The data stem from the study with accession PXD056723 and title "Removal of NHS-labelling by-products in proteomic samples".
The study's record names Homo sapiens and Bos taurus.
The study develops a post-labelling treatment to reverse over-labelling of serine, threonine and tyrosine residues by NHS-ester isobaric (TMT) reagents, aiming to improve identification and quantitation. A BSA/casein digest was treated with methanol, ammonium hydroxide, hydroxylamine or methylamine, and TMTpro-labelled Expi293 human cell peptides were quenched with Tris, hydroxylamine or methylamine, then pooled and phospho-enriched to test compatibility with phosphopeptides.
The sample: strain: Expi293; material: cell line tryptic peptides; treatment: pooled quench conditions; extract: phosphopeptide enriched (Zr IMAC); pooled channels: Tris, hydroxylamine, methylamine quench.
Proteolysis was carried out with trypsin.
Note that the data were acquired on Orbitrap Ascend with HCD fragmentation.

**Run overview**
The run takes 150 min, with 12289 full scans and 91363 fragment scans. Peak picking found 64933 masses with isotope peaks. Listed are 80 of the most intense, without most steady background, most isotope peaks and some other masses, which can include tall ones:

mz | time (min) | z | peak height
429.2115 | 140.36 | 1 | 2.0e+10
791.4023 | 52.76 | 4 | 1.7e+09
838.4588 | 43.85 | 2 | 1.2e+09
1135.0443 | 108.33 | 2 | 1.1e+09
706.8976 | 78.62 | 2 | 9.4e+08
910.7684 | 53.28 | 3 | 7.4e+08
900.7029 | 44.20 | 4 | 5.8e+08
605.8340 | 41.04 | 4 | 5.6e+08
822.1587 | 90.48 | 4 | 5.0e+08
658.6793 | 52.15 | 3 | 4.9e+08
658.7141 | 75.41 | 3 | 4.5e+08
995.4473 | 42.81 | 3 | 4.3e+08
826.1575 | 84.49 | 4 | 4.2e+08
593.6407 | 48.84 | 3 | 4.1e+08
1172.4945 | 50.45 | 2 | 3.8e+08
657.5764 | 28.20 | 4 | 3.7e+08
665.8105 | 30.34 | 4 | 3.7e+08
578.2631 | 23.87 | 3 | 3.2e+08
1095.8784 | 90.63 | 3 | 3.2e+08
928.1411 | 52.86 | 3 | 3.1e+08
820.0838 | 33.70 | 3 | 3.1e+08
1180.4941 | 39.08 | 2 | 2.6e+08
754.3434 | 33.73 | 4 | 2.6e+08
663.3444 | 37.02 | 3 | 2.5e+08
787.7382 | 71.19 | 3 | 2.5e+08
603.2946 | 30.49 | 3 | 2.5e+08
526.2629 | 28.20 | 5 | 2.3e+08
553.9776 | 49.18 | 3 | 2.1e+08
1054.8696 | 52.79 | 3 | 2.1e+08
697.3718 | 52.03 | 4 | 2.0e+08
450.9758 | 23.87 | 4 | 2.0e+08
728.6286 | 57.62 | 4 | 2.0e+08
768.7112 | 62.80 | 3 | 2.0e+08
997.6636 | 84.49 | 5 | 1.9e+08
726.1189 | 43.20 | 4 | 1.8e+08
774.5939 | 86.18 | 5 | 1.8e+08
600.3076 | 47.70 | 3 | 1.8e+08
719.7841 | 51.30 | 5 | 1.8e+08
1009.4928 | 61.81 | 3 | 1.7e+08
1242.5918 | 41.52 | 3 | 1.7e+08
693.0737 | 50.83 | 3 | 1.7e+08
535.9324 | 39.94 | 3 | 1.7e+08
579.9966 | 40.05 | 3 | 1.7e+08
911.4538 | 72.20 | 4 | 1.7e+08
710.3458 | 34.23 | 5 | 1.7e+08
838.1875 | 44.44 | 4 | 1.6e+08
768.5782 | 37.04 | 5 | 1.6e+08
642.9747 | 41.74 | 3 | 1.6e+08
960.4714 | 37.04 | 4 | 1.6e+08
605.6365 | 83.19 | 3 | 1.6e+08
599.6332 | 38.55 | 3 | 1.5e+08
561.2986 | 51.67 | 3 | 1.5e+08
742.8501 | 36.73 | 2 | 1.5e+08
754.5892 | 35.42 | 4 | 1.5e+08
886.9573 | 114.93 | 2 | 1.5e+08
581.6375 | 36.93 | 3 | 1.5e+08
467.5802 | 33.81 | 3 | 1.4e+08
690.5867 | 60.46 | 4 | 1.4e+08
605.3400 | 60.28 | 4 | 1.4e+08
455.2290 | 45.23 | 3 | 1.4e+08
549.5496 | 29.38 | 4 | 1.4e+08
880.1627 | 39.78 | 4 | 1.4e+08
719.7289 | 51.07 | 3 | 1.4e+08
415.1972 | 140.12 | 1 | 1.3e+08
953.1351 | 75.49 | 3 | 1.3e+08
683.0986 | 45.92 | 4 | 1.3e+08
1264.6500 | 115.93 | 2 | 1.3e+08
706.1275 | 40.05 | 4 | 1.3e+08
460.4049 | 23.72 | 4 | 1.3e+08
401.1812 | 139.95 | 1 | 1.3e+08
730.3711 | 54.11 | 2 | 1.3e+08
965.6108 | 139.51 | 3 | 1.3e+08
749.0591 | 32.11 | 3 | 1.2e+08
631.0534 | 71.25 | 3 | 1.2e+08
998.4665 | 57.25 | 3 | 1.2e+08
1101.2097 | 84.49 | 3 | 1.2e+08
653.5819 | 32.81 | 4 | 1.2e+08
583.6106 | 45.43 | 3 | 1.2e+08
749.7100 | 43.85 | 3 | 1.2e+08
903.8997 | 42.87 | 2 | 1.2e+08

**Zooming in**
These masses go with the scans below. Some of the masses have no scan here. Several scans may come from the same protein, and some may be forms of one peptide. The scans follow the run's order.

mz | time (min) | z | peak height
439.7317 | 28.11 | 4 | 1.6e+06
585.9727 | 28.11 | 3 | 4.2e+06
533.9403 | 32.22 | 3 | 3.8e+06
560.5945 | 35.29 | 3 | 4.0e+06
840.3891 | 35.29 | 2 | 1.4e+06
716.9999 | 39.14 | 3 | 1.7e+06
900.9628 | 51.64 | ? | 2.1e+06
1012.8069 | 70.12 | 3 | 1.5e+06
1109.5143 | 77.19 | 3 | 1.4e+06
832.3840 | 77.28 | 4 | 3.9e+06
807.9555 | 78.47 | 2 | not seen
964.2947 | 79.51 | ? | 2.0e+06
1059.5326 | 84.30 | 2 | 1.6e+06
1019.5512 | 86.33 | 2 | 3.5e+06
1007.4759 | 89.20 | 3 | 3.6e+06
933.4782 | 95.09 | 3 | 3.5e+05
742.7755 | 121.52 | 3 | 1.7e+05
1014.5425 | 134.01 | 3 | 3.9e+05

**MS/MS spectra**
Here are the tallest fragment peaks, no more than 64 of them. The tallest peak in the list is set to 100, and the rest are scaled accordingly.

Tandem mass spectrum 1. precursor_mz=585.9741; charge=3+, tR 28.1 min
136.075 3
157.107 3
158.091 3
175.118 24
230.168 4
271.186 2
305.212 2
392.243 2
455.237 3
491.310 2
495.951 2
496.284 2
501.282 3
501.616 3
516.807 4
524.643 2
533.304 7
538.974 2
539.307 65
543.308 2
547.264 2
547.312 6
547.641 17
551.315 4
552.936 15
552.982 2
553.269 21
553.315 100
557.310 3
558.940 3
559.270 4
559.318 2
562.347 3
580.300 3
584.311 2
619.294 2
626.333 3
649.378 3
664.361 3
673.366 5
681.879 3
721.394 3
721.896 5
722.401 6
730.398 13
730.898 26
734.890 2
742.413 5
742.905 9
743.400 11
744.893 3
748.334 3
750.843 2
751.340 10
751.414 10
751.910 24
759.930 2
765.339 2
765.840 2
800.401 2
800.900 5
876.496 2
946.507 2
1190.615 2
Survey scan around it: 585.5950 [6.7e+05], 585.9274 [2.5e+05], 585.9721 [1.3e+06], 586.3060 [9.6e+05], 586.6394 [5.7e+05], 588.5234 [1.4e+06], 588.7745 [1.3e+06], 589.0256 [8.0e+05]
Annotation:
553.315  p-98^3
175.118  y1
742.413  b11-98^2
551.315  b8-98^2
516.807  b7^2
580.300  p-17^3
557.310  y4
157.107  y1-18
649.378  b4
562.347  b3
158.091  y1-17
664.361  b10-98^2
626.333  y5-98
305.212  intact tag
584.311  y10-98^2
392.243  b1
876.496  b6
491.310  b2
Potential peptides:
1) [TMTpro]-SVASLNRS[Phospho]PERR: 0.99
Source protein: Tyrosine-protein phosphatase non-receptor type 13 (PTPN13, Q12923)

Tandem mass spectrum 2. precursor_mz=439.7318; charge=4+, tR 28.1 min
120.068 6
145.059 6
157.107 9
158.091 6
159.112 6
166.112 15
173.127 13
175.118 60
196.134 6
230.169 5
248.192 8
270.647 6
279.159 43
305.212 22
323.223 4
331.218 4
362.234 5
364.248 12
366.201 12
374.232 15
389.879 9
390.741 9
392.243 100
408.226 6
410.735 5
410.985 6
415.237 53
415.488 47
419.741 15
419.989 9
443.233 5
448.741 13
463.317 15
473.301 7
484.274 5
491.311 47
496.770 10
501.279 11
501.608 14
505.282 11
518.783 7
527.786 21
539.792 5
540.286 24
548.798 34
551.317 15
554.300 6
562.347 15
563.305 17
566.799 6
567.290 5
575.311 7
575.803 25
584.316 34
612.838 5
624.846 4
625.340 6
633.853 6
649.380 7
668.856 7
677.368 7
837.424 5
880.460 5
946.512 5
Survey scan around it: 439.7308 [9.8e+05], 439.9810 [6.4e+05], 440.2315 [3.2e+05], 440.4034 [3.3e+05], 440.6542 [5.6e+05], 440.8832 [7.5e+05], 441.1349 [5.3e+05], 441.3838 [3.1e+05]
The same neutral mass as scan 1, at another charge and at about the same time. Shared peaks include that scan's b1, b2, b3, b4 and y1.
Annotation:
392.243  b1
175.118  y1
415.237  p-98^4
415.488  p-98^4 iso1
491.311  b2
279.159  y4^2
548.798  y9-98^2
584.316  y10-98^2
540.286  y4-17
305.212  intact tag
562.347  b3
166.112  y2^2
551.317  b8-98^2
463.317  a2
448.741  y7-98^2
364.248  a1
505.282  y8-98^2
157.107  y1-18
649.380  b4
473.301  b2-18
633.853  y11-98^2
158.091  y1-17
270.647  y4-17^2
443.233  y3-17
331.218  y2
Potential peptides:
1) [TMTpro]-SVASLNRS[Phospho]PERR: 0.99
Source protein: Tyrosine-protein phosphatase non-receptor type 13 (PTPN13, Q12923)

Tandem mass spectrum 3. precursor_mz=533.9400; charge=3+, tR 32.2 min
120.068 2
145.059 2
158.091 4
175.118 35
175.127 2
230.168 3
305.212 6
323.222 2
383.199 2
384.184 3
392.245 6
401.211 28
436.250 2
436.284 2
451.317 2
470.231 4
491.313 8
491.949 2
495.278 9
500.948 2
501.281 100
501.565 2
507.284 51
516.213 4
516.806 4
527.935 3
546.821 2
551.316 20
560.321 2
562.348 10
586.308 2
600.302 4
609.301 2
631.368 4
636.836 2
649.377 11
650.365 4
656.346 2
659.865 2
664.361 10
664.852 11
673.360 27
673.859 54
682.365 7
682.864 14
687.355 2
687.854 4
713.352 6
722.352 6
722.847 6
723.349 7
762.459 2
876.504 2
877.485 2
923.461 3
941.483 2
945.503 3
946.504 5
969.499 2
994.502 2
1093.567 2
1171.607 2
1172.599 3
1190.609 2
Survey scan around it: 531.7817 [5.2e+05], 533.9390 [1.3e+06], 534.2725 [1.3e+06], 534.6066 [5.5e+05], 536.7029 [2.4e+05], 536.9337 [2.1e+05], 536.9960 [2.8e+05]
Against scan 2, the neutral mass is about 156.10 Da lighter. The peaks in common include that scan's b1, b2, b3, b4 and y1.
Annotation:
501.281  p-98^3
175.118  y1
401.211  y3
551.316  b8-98^2
649.377  b4
664.361  b10-98^2
562.348  b3
491.313  b2
305.212  intact tag
392.245  b1
713.352  b10^2
516.806  b7^2
470.231  y4-98
158.091  y1-17
600.302  b8^2
631.368  b4-18
527.935  p-18^3
384.184  y3-17
876.504  b6
762.459  b5
383.199  y3-18
Potential peptides:
1) [TMTpro]-SVASLNRS[Phospho]PER: 0.99
Source protein: Tyrosine-protein phosphatase non-receptor type 13 (PTPN13, Q12923)

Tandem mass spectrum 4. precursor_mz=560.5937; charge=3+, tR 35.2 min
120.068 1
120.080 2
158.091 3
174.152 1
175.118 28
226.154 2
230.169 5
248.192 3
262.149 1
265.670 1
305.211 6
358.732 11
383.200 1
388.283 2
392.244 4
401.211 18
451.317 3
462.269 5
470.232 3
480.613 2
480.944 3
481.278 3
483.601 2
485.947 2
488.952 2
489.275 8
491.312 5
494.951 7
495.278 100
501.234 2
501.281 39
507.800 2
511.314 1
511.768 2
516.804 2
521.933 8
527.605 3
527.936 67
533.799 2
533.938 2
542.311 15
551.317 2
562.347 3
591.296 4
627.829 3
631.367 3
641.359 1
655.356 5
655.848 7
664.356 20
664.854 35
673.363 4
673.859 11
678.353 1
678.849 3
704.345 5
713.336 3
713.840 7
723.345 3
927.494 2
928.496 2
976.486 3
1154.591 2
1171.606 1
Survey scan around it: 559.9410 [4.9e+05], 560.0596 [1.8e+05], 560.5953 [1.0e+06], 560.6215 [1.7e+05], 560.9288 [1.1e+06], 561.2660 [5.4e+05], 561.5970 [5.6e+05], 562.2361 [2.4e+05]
Relative to scan 3, this peptide measures about 79.96 Da heavier. Shared peaks include that scan's b1, b2, b3, y1 and y3.
Annotation:
527.936  p-98^3
175.118  y1
401.211  y3
305.211  intact tag
491.312  b2
704.345  b10-98^2
591.296  b8-98^2
392.244  b1
158.091  y1-17
562.347  b3
631.367  b4-98
470.232  y4-98
507.800  b7-98^2
383.200  y3-18
Potential peptides:
1) [TMTpro]-SVAS[Phospho]LNRS[Phospho]PER: 0.99
Source protein: Tyrosine-protein phosphatase non-receptor type 13 (PTPN13, Q12923)

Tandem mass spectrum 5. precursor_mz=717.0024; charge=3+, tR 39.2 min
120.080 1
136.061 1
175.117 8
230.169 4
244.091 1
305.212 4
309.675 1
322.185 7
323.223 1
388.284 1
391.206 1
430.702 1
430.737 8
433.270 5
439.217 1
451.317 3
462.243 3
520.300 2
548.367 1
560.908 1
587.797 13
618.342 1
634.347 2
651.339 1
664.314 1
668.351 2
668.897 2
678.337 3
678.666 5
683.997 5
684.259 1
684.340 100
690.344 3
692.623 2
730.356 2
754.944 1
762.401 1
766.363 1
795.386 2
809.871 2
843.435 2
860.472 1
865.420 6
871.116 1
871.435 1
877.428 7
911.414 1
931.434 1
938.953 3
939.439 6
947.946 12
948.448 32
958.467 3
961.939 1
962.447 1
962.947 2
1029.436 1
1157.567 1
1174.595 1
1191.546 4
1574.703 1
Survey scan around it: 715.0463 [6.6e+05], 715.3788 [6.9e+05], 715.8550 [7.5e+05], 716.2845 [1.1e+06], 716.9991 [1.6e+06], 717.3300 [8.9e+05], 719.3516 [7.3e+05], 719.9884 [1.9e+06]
Annotation:
684.340  p-98^3
587.797  y10-98^2
175.117  y1
430.737  y7-98^2
877.428  b5
322.185  y2
865.420  b13-98^2
433.270  b1
305.212  intact tag
1191.546  b8
938.953  b14-98^2
462.243  y4-98
634.347  b3
809.871  y14-98^2
795.386  b11^2
520.300  b2
309.675  y5-98^2
244.091  int QD
120.080  imm(F)
1174.595  y10-98
618.342  y5-98
762.401  b4
766.363  y13-98^2
860.472  y7-98
391.206  y3-98
931.434  b6-17
Potential peptides:
1) [TMTpro]-QSNQDAQDIERAS[Phospho]FR: 0.99
Source protein: Tyrosine-protein phosphatase non-receptor type 13 (PTPN13, Q12923)

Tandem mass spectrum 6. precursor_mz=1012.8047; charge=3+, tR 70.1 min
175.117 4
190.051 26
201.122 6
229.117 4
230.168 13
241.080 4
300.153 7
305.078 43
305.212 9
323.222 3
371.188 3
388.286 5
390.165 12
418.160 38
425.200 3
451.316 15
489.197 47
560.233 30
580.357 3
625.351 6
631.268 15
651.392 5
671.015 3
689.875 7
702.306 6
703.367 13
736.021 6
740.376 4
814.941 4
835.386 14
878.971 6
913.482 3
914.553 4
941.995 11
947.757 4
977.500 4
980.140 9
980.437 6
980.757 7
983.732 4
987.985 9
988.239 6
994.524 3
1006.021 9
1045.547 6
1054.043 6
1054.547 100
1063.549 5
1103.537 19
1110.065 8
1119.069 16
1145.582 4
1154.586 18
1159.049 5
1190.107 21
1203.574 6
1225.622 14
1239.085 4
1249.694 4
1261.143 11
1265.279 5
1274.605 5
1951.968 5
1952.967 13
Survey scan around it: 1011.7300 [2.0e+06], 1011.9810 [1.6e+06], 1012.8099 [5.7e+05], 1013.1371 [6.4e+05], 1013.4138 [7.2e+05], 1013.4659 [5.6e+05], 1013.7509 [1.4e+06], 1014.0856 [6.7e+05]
Annotation:
1054.547  y17-98^2
489.197  b4
305.078  b2
418.160  b3
560.233  b5
190.051  b1
1190.107  y20-98^2
1103.537  y17^2
1154.586  y19-98^2
1119.069  y18-98^2
451.316  y1
631.268  b6
1225.622  y21-98^2
390.165  a3
1261.143  y22-98^2
941.995  y14-98^2
1006.021  y16-98^2
980.140  p-98^3
305.212  intact tag
689.875  y9^2
300.153  int DLA
201.122  int DL-28
702.306  b7
625.351  y8^2
1203.574  y19^2
878.971  y12^2
1274.605  y21^2
651.392  y3
1159.049  y18-18^2
977.500  y6-17
1239.085  y20^2
814.941  y11^2
1249.694  y8
241.080  b2-64
229.117  int DL
913.482  y13-98^2
580.357  y2
994.524  y6
425.200  b4-64
371.188  int DLAA
Potential peptides:
1) [Acetyl]-M[Oxidation]DLAAAAEPGAGS[Phospho]QHLEVRDEVAEK[TMTpro]: 0.99
Source protein: DNA replication licensing factor MCM6 (MCM6, Q14566)

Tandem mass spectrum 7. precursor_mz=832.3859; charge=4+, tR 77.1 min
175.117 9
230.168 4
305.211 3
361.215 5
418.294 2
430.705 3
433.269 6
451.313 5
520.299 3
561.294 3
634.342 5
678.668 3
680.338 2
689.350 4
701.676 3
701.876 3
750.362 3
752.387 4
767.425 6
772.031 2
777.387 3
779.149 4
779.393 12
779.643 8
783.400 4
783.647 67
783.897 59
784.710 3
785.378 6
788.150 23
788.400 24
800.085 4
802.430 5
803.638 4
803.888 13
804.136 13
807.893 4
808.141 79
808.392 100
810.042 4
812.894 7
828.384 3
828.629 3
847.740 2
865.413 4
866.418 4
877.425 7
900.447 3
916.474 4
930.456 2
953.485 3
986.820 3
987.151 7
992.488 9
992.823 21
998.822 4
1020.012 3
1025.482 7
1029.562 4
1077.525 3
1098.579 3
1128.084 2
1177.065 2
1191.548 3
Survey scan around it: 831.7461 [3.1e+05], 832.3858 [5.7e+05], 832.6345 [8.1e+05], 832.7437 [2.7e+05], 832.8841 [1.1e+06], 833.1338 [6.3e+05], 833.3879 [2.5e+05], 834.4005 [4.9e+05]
Against scan 5, this peptide measures about 1177.53 Da heavier. Recurring here: that scan's b1, b2, b3, b5, b8 and y1.
Annotation:
175.117  y1
877.425  b5
433.269  b1
634.342  b3
361.215  y3
802.430  y7
1029.562  y9
865.413  b13-98^2
689.350  y6
807.893  p-98^4
916.474  y8
305.211  intact tag
1098.579  y10-98
561.294  y5
520.299  b2
750.362  y12^2
1191.548  b8
930.456  b6-18
Potential peptides:
1) [TMTpro]-QSNQDAQDIERAS[Phospho]FRS[Phospho]LNLQAESVR: 0.90
Source protein: Tyrosine-protein phosphatase non-receptor type 13 (PTPN13, Q12923)

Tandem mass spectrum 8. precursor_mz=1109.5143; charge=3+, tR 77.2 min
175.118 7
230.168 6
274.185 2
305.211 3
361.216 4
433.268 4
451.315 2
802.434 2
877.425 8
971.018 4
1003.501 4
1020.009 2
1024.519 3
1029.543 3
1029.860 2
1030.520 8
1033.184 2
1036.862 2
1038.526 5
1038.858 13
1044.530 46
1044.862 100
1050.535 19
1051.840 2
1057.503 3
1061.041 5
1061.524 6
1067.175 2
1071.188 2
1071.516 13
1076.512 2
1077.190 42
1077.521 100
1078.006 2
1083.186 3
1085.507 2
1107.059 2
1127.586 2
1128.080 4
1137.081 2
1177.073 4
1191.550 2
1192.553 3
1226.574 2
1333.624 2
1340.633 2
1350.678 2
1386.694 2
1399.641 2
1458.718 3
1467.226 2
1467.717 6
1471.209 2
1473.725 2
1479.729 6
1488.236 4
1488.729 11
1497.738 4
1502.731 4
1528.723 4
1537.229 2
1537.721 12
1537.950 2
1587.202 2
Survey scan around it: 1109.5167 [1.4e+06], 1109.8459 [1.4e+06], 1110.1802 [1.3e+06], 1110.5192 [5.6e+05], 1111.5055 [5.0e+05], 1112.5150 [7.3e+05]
The same neutral mass as scan 7, in a different charge state and at about the same time. The peaks in common include that scan's b1, b5, b8, y1, y3 and y7.
Annotation:
877.425  b5
175.118  y1
361.216  y3
433.268  b1
305.211  intact tag
1192.553  b8 iso1
1076.512  b7
1191.550  b8
274.185  y2
802.434  y7
Potential peptides:
1) [TMTpro]-QSNQDAQDIERAS[Phospho]FRS[Phospho]LNLQAESVR: 0.90
Source protein: Tyrosine-protein phosphatase non-receptor type 13 (PTPN13, Q12923)

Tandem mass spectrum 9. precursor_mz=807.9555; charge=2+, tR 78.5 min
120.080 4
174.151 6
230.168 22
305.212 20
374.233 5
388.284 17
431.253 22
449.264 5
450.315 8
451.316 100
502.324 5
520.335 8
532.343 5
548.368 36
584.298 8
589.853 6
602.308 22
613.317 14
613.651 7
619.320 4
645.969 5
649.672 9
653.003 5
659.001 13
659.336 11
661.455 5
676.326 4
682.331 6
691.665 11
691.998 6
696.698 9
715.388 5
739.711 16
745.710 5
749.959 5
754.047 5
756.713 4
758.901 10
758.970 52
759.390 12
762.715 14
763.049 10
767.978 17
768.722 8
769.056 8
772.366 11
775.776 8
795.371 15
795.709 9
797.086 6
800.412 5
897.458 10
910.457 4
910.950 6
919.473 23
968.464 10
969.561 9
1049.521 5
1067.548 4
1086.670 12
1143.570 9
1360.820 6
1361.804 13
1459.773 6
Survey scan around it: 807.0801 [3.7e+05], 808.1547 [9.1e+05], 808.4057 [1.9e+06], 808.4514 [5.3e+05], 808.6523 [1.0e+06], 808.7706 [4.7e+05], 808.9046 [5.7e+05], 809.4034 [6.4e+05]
Annotation:
451.316  y1
758.970  p-98^2
548.368  y2
431.253  b2-98
305.212  intact tag
1086.670  y7
969.561  b7-98
1049.521  b7-18
661.455  y3
1067.548  b7
Potential peptides:
1) [TMTpro]-GS[Phospho]PNLTLPK[TMTpro]: 0.95
Source protein: Tyrosine-protein phosphatase non-receptor type 13 (PTPN13, Q12923)

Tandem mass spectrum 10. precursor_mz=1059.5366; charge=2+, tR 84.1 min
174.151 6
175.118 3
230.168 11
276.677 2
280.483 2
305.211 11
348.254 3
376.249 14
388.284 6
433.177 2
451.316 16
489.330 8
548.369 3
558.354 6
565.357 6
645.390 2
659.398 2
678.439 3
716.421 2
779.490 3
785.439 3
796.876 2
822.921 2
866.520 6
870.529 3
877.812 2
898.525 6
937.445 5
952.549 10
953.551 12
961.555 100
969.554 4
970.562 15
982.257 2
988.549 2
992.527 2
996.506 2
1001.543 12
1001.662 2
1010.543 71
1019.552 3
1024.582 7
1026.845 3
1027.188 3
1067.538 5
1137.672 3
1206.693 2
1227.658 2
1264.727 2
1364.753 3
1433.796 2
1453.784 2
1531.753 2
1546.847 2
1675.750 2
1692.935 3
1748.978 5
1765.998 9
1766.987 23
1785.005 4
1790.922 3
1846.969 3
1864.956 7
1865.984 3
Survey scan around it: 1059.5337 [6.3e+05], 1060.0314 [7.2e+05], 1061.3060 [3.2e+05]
Annotation:
1010.543  p-98^2
451.316  y1
376.249  b1
953.551  y6
305.211  intact tag
489.330  b2
1024.582  y7
866.520  y5
565.357  y2
558.354  b3-98
1067.538  b8-98
1364.753  y11-98
779.490  y4
678.439  y3
348.254  a1
1137.672  y8
1531.753  y12-98
822.921  y13-98^2
659.398  b4-98
716.421  b5-98
1206.693  y9-98
996.506  b7-98
Potential peptides:
1) [TMTpro]-AIS[Phospho]TGS[Phospho]LASSTLNK[TMTpro]: 0.98
Source protein: Tyrosine-protein phosphatase non-receptor type 13 (PTPN13, Q12923)

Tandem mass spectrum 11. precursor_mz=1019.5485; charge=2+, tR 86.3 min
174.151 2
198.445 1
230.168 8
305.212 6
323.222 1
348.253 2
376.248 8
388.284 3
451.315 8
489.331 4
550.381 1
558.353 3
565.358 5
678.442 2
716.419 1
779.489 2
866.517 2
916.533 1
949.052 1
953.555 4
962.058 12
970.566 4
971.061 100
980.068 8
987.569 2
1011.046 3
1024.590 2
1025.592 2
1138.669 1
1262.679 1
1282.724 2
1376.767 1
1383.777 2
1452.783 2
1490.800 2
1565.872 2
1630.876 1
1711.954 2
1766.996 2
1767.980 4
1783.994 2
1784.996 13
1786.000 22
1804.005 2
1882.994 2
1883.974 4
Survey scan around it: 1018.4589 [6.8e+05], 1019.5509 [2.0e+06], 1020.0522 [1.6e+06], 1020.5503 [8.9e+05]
Against scan 10, this peptide measures about 79.98 Da lighter. The peaks in common include that scan's b2, y1, y2, y3, y4, y5, y6 and y7.
Annotation:
451.315  y1
376.248  b1
305.212  intact tag
565.358  y2
970.566  p-98^2
953.555  y6
489.331  b2
558.353  b3-98
348.253  a1
987.569  b8-98
678.442  y3
1025.592  y7 iso1
866.517  y5
1024.590  y7
779.489  y4
916.533  b7-98
1262.679  b11-98
716.419  b5-98
Potential peptides:
1) [TMTpro]-AIS[Phospho]TGSLASSTLNK[TMTpro]: 0.80
2) [TMTpro]-AIST[Phospho]GSLASSTLNK[TMTpro]: 0.10
3) [TMTpro]-AISTGS[Phospho]LASSTLNK[TMTpro]: 0.10
Source protein: Tyrosine-protein phosphatase non-receptor type 13 (PTPN13, Q12923)

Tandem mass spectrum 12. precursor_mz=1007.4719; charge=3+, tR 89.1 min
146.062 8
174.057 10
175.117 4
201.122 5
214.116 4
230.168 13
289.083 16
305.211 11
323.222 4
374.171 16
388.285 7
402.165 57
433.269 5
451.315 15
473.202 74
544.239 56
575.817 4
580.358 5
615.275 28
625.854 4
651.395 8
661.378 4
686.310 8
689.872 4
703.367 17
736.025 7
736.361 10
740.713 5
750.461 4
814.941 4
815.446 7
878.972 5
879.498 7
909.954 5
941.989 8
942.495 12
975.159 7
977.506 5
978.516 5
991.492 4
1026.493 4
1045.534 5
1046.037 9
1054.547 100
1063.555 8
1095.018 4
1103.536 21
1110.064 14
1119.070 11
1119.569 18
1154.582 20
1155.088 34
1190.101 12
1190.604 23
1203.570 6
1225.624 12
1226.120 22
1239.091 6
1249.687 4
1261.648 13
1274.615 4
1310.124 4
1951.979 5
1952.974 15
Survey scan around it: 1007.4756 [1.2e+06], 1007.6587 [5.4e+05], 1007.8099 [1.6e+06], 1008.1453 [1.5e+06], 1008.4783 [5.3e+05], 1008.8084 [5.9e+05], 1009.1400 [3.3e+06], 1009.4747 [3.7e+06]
Relative to scan 6, this peptide measures about 16.00 Da lighter. The peaks in common include that scan's y8, y9^2, y11^2, y12^2, y17^2, y19^2, y20^2 and y21^2. Shifted by that mass: scan 6's b1 to 174.057, b2 to 289.083, b3 to 402.165, b4 to 473.202, b5 to 544.239.
Annotation:
1054.547  y17-98^2
473.202  b4
402.165  b3
544.239  b5
1155.088  y19-98^2 iso1
615.275  b6
1190.604  y20-98^2 iso1
1226.120  y21-98^2 iso1
1103.536  y17^2
1154.582  y19-98^2
1119.569  y18-98^2 iso1
374.171  a3
289.083  b2
451.315  y1
942.495  y14-98^2 iso1
1190.101  y20-98^2
1225.624  y21-98^2
1119.070  y18-98^2
305.211  intact tag
174.057  b1
941.989  y14-98^2
686.310  b7
651.395  y3
146.062  a1
879.498  y5
815.446  y11^2 iso1
1203.570  y19^2
1239.091  y20^2
580.358  y2
978.516  y6-17 iso1
878.972  y12^2
977.506  y6-17
814.941  y11^2
214.116  int AAA
575.817  y7^2
1274.615  y21^2
689.872  y9^2
750.461  y4
1310.124  y22^2
1095.018  y17-17^2
1026.493  y15^2
1249.687  y8
Potential peptides:
1) [Acetyl]-MDLAAAAEPGAGS[Phospho]QHLEVRDEVAEK[TMTpro]: 0.99
Source protein: DNA replication licensing factor MCM6 (MCM6, Q14566)

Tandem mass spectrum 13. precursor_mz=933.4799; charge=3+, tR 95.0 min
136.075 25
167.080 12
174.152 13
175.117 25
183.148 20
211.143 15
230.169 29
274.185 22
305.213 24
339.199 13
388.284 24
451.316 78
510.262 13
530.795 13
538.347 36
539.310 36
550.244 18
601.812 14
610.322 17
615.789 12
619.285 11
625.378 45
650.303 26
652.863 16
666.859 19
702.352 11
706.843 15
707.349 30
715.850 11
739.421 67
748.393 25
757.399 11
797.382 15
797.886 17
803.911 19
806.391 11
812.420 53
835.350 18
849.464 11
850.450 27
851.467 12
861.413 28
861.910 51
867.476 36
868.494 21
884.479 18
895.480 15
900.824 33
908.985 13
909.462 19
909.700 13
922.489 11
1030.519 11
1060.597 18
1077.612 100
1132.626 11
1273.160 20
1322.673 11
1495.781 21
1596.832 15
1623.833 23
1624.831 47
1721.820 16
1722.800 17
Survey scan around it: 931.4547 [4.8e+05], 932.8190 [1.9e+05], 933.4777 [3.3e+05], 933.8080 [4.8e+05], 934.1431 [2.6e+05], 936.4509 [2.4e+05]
Annotation:
1077.612  y7
451.316  y1
739.421  y4
812.420  b11-98^2
861.910  b11^2 iso1
625.378  y3
539.310  y7^2
538.347  y2
867.476  y5
900.824  p-98^3
861.413  b11^2
850.450  y5-17
650.303  b8-18^2
748.393  b10-98^2
136.075  imm(Y)
305.213  intact tag
1623.833  b11-98
1495.781  b10-98
183.148  int PL-28
666.859  b9-98^2
550.244  b6-18^2
1060.597  y7-17
797.886  b10^2 iso1
610.322  b8-98^2
1721.820  b11
211.143  int PL
706.843  b9-18^2
797.382  b10^2
530.795  y7-17^2
339.199  int QPL
510.262  b6-98^2
615.789  b7^2
715.850  b9^2
849.464  y5-18
Potential peptides:
1) [TMTpro]-RLSC[Carbamidomethyl]S[Phospho]ELSLYQPLQNSSK[TMTpro]: 0.80
2) [TMTpro]-RLS[Phospho]C[Carbamidomethyl]SELSLYQPLQNSSK[TMTpro]: 0.20
Source protein: Tyrosine-protein phosphatase non-receptor type 13 (PTPN13, Q12923)

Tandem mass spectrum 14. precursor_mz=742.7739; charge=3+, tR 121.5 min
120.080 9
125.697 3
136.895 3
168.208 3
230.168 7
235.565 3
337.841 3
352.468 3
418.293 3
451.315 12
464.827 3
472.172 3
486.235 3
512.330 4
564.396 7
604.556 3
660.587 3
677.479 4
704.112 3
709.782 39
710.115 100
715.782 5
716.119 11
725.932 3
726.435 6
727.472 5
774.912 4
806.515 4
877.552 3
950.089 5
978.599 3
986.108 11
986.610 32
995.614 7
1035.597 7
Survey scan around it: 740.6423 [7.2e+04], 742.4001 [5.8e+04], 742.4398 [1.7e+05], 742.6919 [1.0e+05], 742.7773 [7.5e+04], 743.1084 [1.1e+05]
Annotation:
710.115  p-98^3 iso1
709.782  p-98^3
451.315  y1
564.396  y2
726.435  b11-98^2 iso1
727.472  b4-17
512.330  b7-98^2
806.515  y4
677.479  y3
774.912  b11^2
877.552  y5
725.932  b11-98^2
418.293  b1
Potential peptides:
1) [TMTpro]-LAVRPLS[Phospho]VQAEILK[TMTpro] with an M+1 precursor: 0.99
Source protein: Tyrosine-protein phosphatase non-receptor type 13 (PTPN13, Q12923)

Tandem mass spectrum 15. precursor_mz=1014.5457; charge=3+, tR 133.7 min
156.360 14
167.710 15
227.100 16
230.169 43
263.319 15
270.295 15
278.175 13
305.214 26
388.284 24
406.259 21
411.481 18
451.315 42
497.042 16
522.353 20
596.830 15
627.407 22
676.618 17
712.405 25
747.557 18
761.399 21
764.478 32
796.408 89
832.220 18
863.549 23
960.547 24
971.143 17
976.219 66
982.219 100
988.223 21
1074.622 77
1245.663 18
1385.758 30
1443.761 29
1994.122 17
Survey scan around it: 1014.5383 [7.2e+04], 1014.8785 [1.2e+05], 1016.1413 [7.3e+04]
Annotation:
796.408  b5-98
1074.622  y14^2
451.315  y1
764.478  y4
305.214  intact tag
863.549  y5
627.407  int PPK[TMTpro]
406.259  b1
522.353  y2
Potential peptides:
1) [TMTpro]-TFSSS[Phospho]PPK[TMTpro]PGDIFEVELAK[TMTpro]: 0.75
2) [TMTpro]-TFSS[Phospho]SPPK[TMTpro]PGDIFEVELAK[TMTpro]: 0.10
3) [TMTpro]-TFS[Phospho]SSPPK[TMTpro]PGDIFEVELAK[TMTpro]: 0.05
Source protein: Tyrosine-protein phosphatase non-receptor type 13 (PTPN13, Q12923)

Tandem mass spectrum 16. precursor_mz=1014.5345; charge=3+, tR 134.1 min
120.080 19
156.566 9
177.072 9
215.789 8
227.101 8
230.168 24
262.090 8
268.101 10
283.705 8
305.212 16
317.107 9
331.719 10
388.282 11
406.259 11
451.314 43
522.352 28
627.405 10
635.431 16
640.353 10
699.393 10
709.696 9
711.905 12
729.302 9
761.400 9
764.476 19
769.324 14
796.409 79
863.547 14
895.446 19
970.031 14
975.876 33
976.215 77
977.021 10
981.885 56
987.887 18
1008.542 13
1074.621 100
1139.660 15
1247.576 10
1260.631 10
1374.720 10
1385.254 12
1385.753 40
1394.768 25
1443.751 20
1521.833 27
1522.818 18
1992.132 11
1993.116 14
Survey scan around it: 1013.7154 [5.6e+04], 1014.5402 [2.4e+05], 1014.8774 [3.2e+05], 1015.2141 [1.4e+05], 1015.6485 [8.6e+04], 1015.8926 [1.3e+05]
Annotation:
1074.621  y14^2
796.409  b5-98
981.885  p-98^3
451.314  y1
522.352  y2
1521.833  y11
895.446  b11^2
764.476  y4
120.080  imm(F)
635.431  y3
305.212  intact tag
1139.660  y7
863.547  y5
1008.542  p-18^3
711.905  b8-98^2
406.259  b1
1260.631  b17^2
627.405  int PPK[TMTpro]
640.353  b3
Potential peptides:
1) [TMTpro]-TFSSS[Phospho]PPK[TMTpro]PGDIFEVELAK[TMTpro]: 0.80
2) [TMTpro]-TFSS[Phospho]SPPK[TMTpro]PGDIFEVELAK[TMTpro]: 0.10
Source protein: Tyrosine-protein phosphatase non-receptor type 13 (PTPN13, Q12923)

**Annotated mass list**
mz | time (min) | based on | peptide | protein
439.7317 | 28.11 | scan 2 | [TMTpro]-SVASLNRS[Phospho]PERR | PTPN13
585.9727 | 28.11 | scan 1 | [TMTpro]-SVASLNRS[Phospho]PERR | PTPN13
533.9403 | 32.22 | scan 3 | [TMTpro]-SVASLNRS[Phospho]PER | PTPN13
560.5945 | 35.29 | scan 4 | [TMTpro]-SVAS[Phospho]LNRS[Phospho]PER | PTPN13
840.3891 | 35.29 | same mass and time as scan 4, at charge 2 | [TMTpro]-SVAS[Phospho]LNRS[Phospho]PER | PTPN13
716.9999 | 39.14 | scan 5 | [TMTpro]-QSNQDAQDIERAS[Phospho]FR | PTPN13
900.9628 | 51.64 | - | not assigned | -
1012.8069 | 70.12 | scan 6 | [Acetyl]-M[Oxidation]DLAAAAEPGAGS[Phospho]QHLEVRDEVAEK[TMTpro] | MCM6
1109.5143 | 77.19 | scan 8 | [TMTpro]-QSNQDAQDIERAS[Phospho]FRS[Phospho]LNLQAESVR | PTPN13
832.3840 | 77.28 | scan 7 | [TMTpro]-QSNQDAQDIERAS[Phospho]FRS[Phospho]LNLQAESVR | PTPN13
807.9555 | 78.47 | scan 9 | [TMTpro]-GS[Phospho]PNLTLPK[TMTpro] | PTPN13
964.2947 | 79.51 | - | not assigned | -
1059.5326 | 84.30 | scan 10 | [TMTpro]-AIS[Phospho]TGS[Phospho]LASSTLNK[TMTpro] | PTPN13
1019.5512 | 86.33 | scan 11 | [TMTpro]-AIS[Phospho]TGSLASSTLNK[TMTpro] (site uncertain) | PTPN13
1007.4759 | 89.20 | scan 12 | [Acetyl]-MDLAAAAEPGAGS[Phospho]QHLEVRDEVAEK[TMTpro] | MCM6
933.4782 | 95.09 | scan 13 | [TMTpro]-RLSC[Carbamidomethyl]S[Phospho]ELSLYQPLQNSSK[TMTpro] (site uncertain) | PTPN13
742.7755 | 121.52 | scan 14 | [TMTpro]-LAVRPLS[Phospho]VQAEILK[TMTpro] with an M+1 precursor | PTPN13
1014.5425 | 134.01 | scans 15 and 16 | [TMTpro]-TFSSS[Phospho]PPK[TMTpro]PGDIFEVELAK[TMTpro] (site uncertain) | PTPN13

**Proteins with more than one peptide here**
- Scans 1, 2, 3, 4, 5, 7, 8, 9, 10, 11, 13, 14, 15 and 16: 9 peptides of Tyrosine-protein phosphatase non-receptor type 13 (PTPN13, Q12923). These scans cover residues 875-899, 906-951, 1026-1037, 1355-1373 and 2031-2039 of its 2485 residues.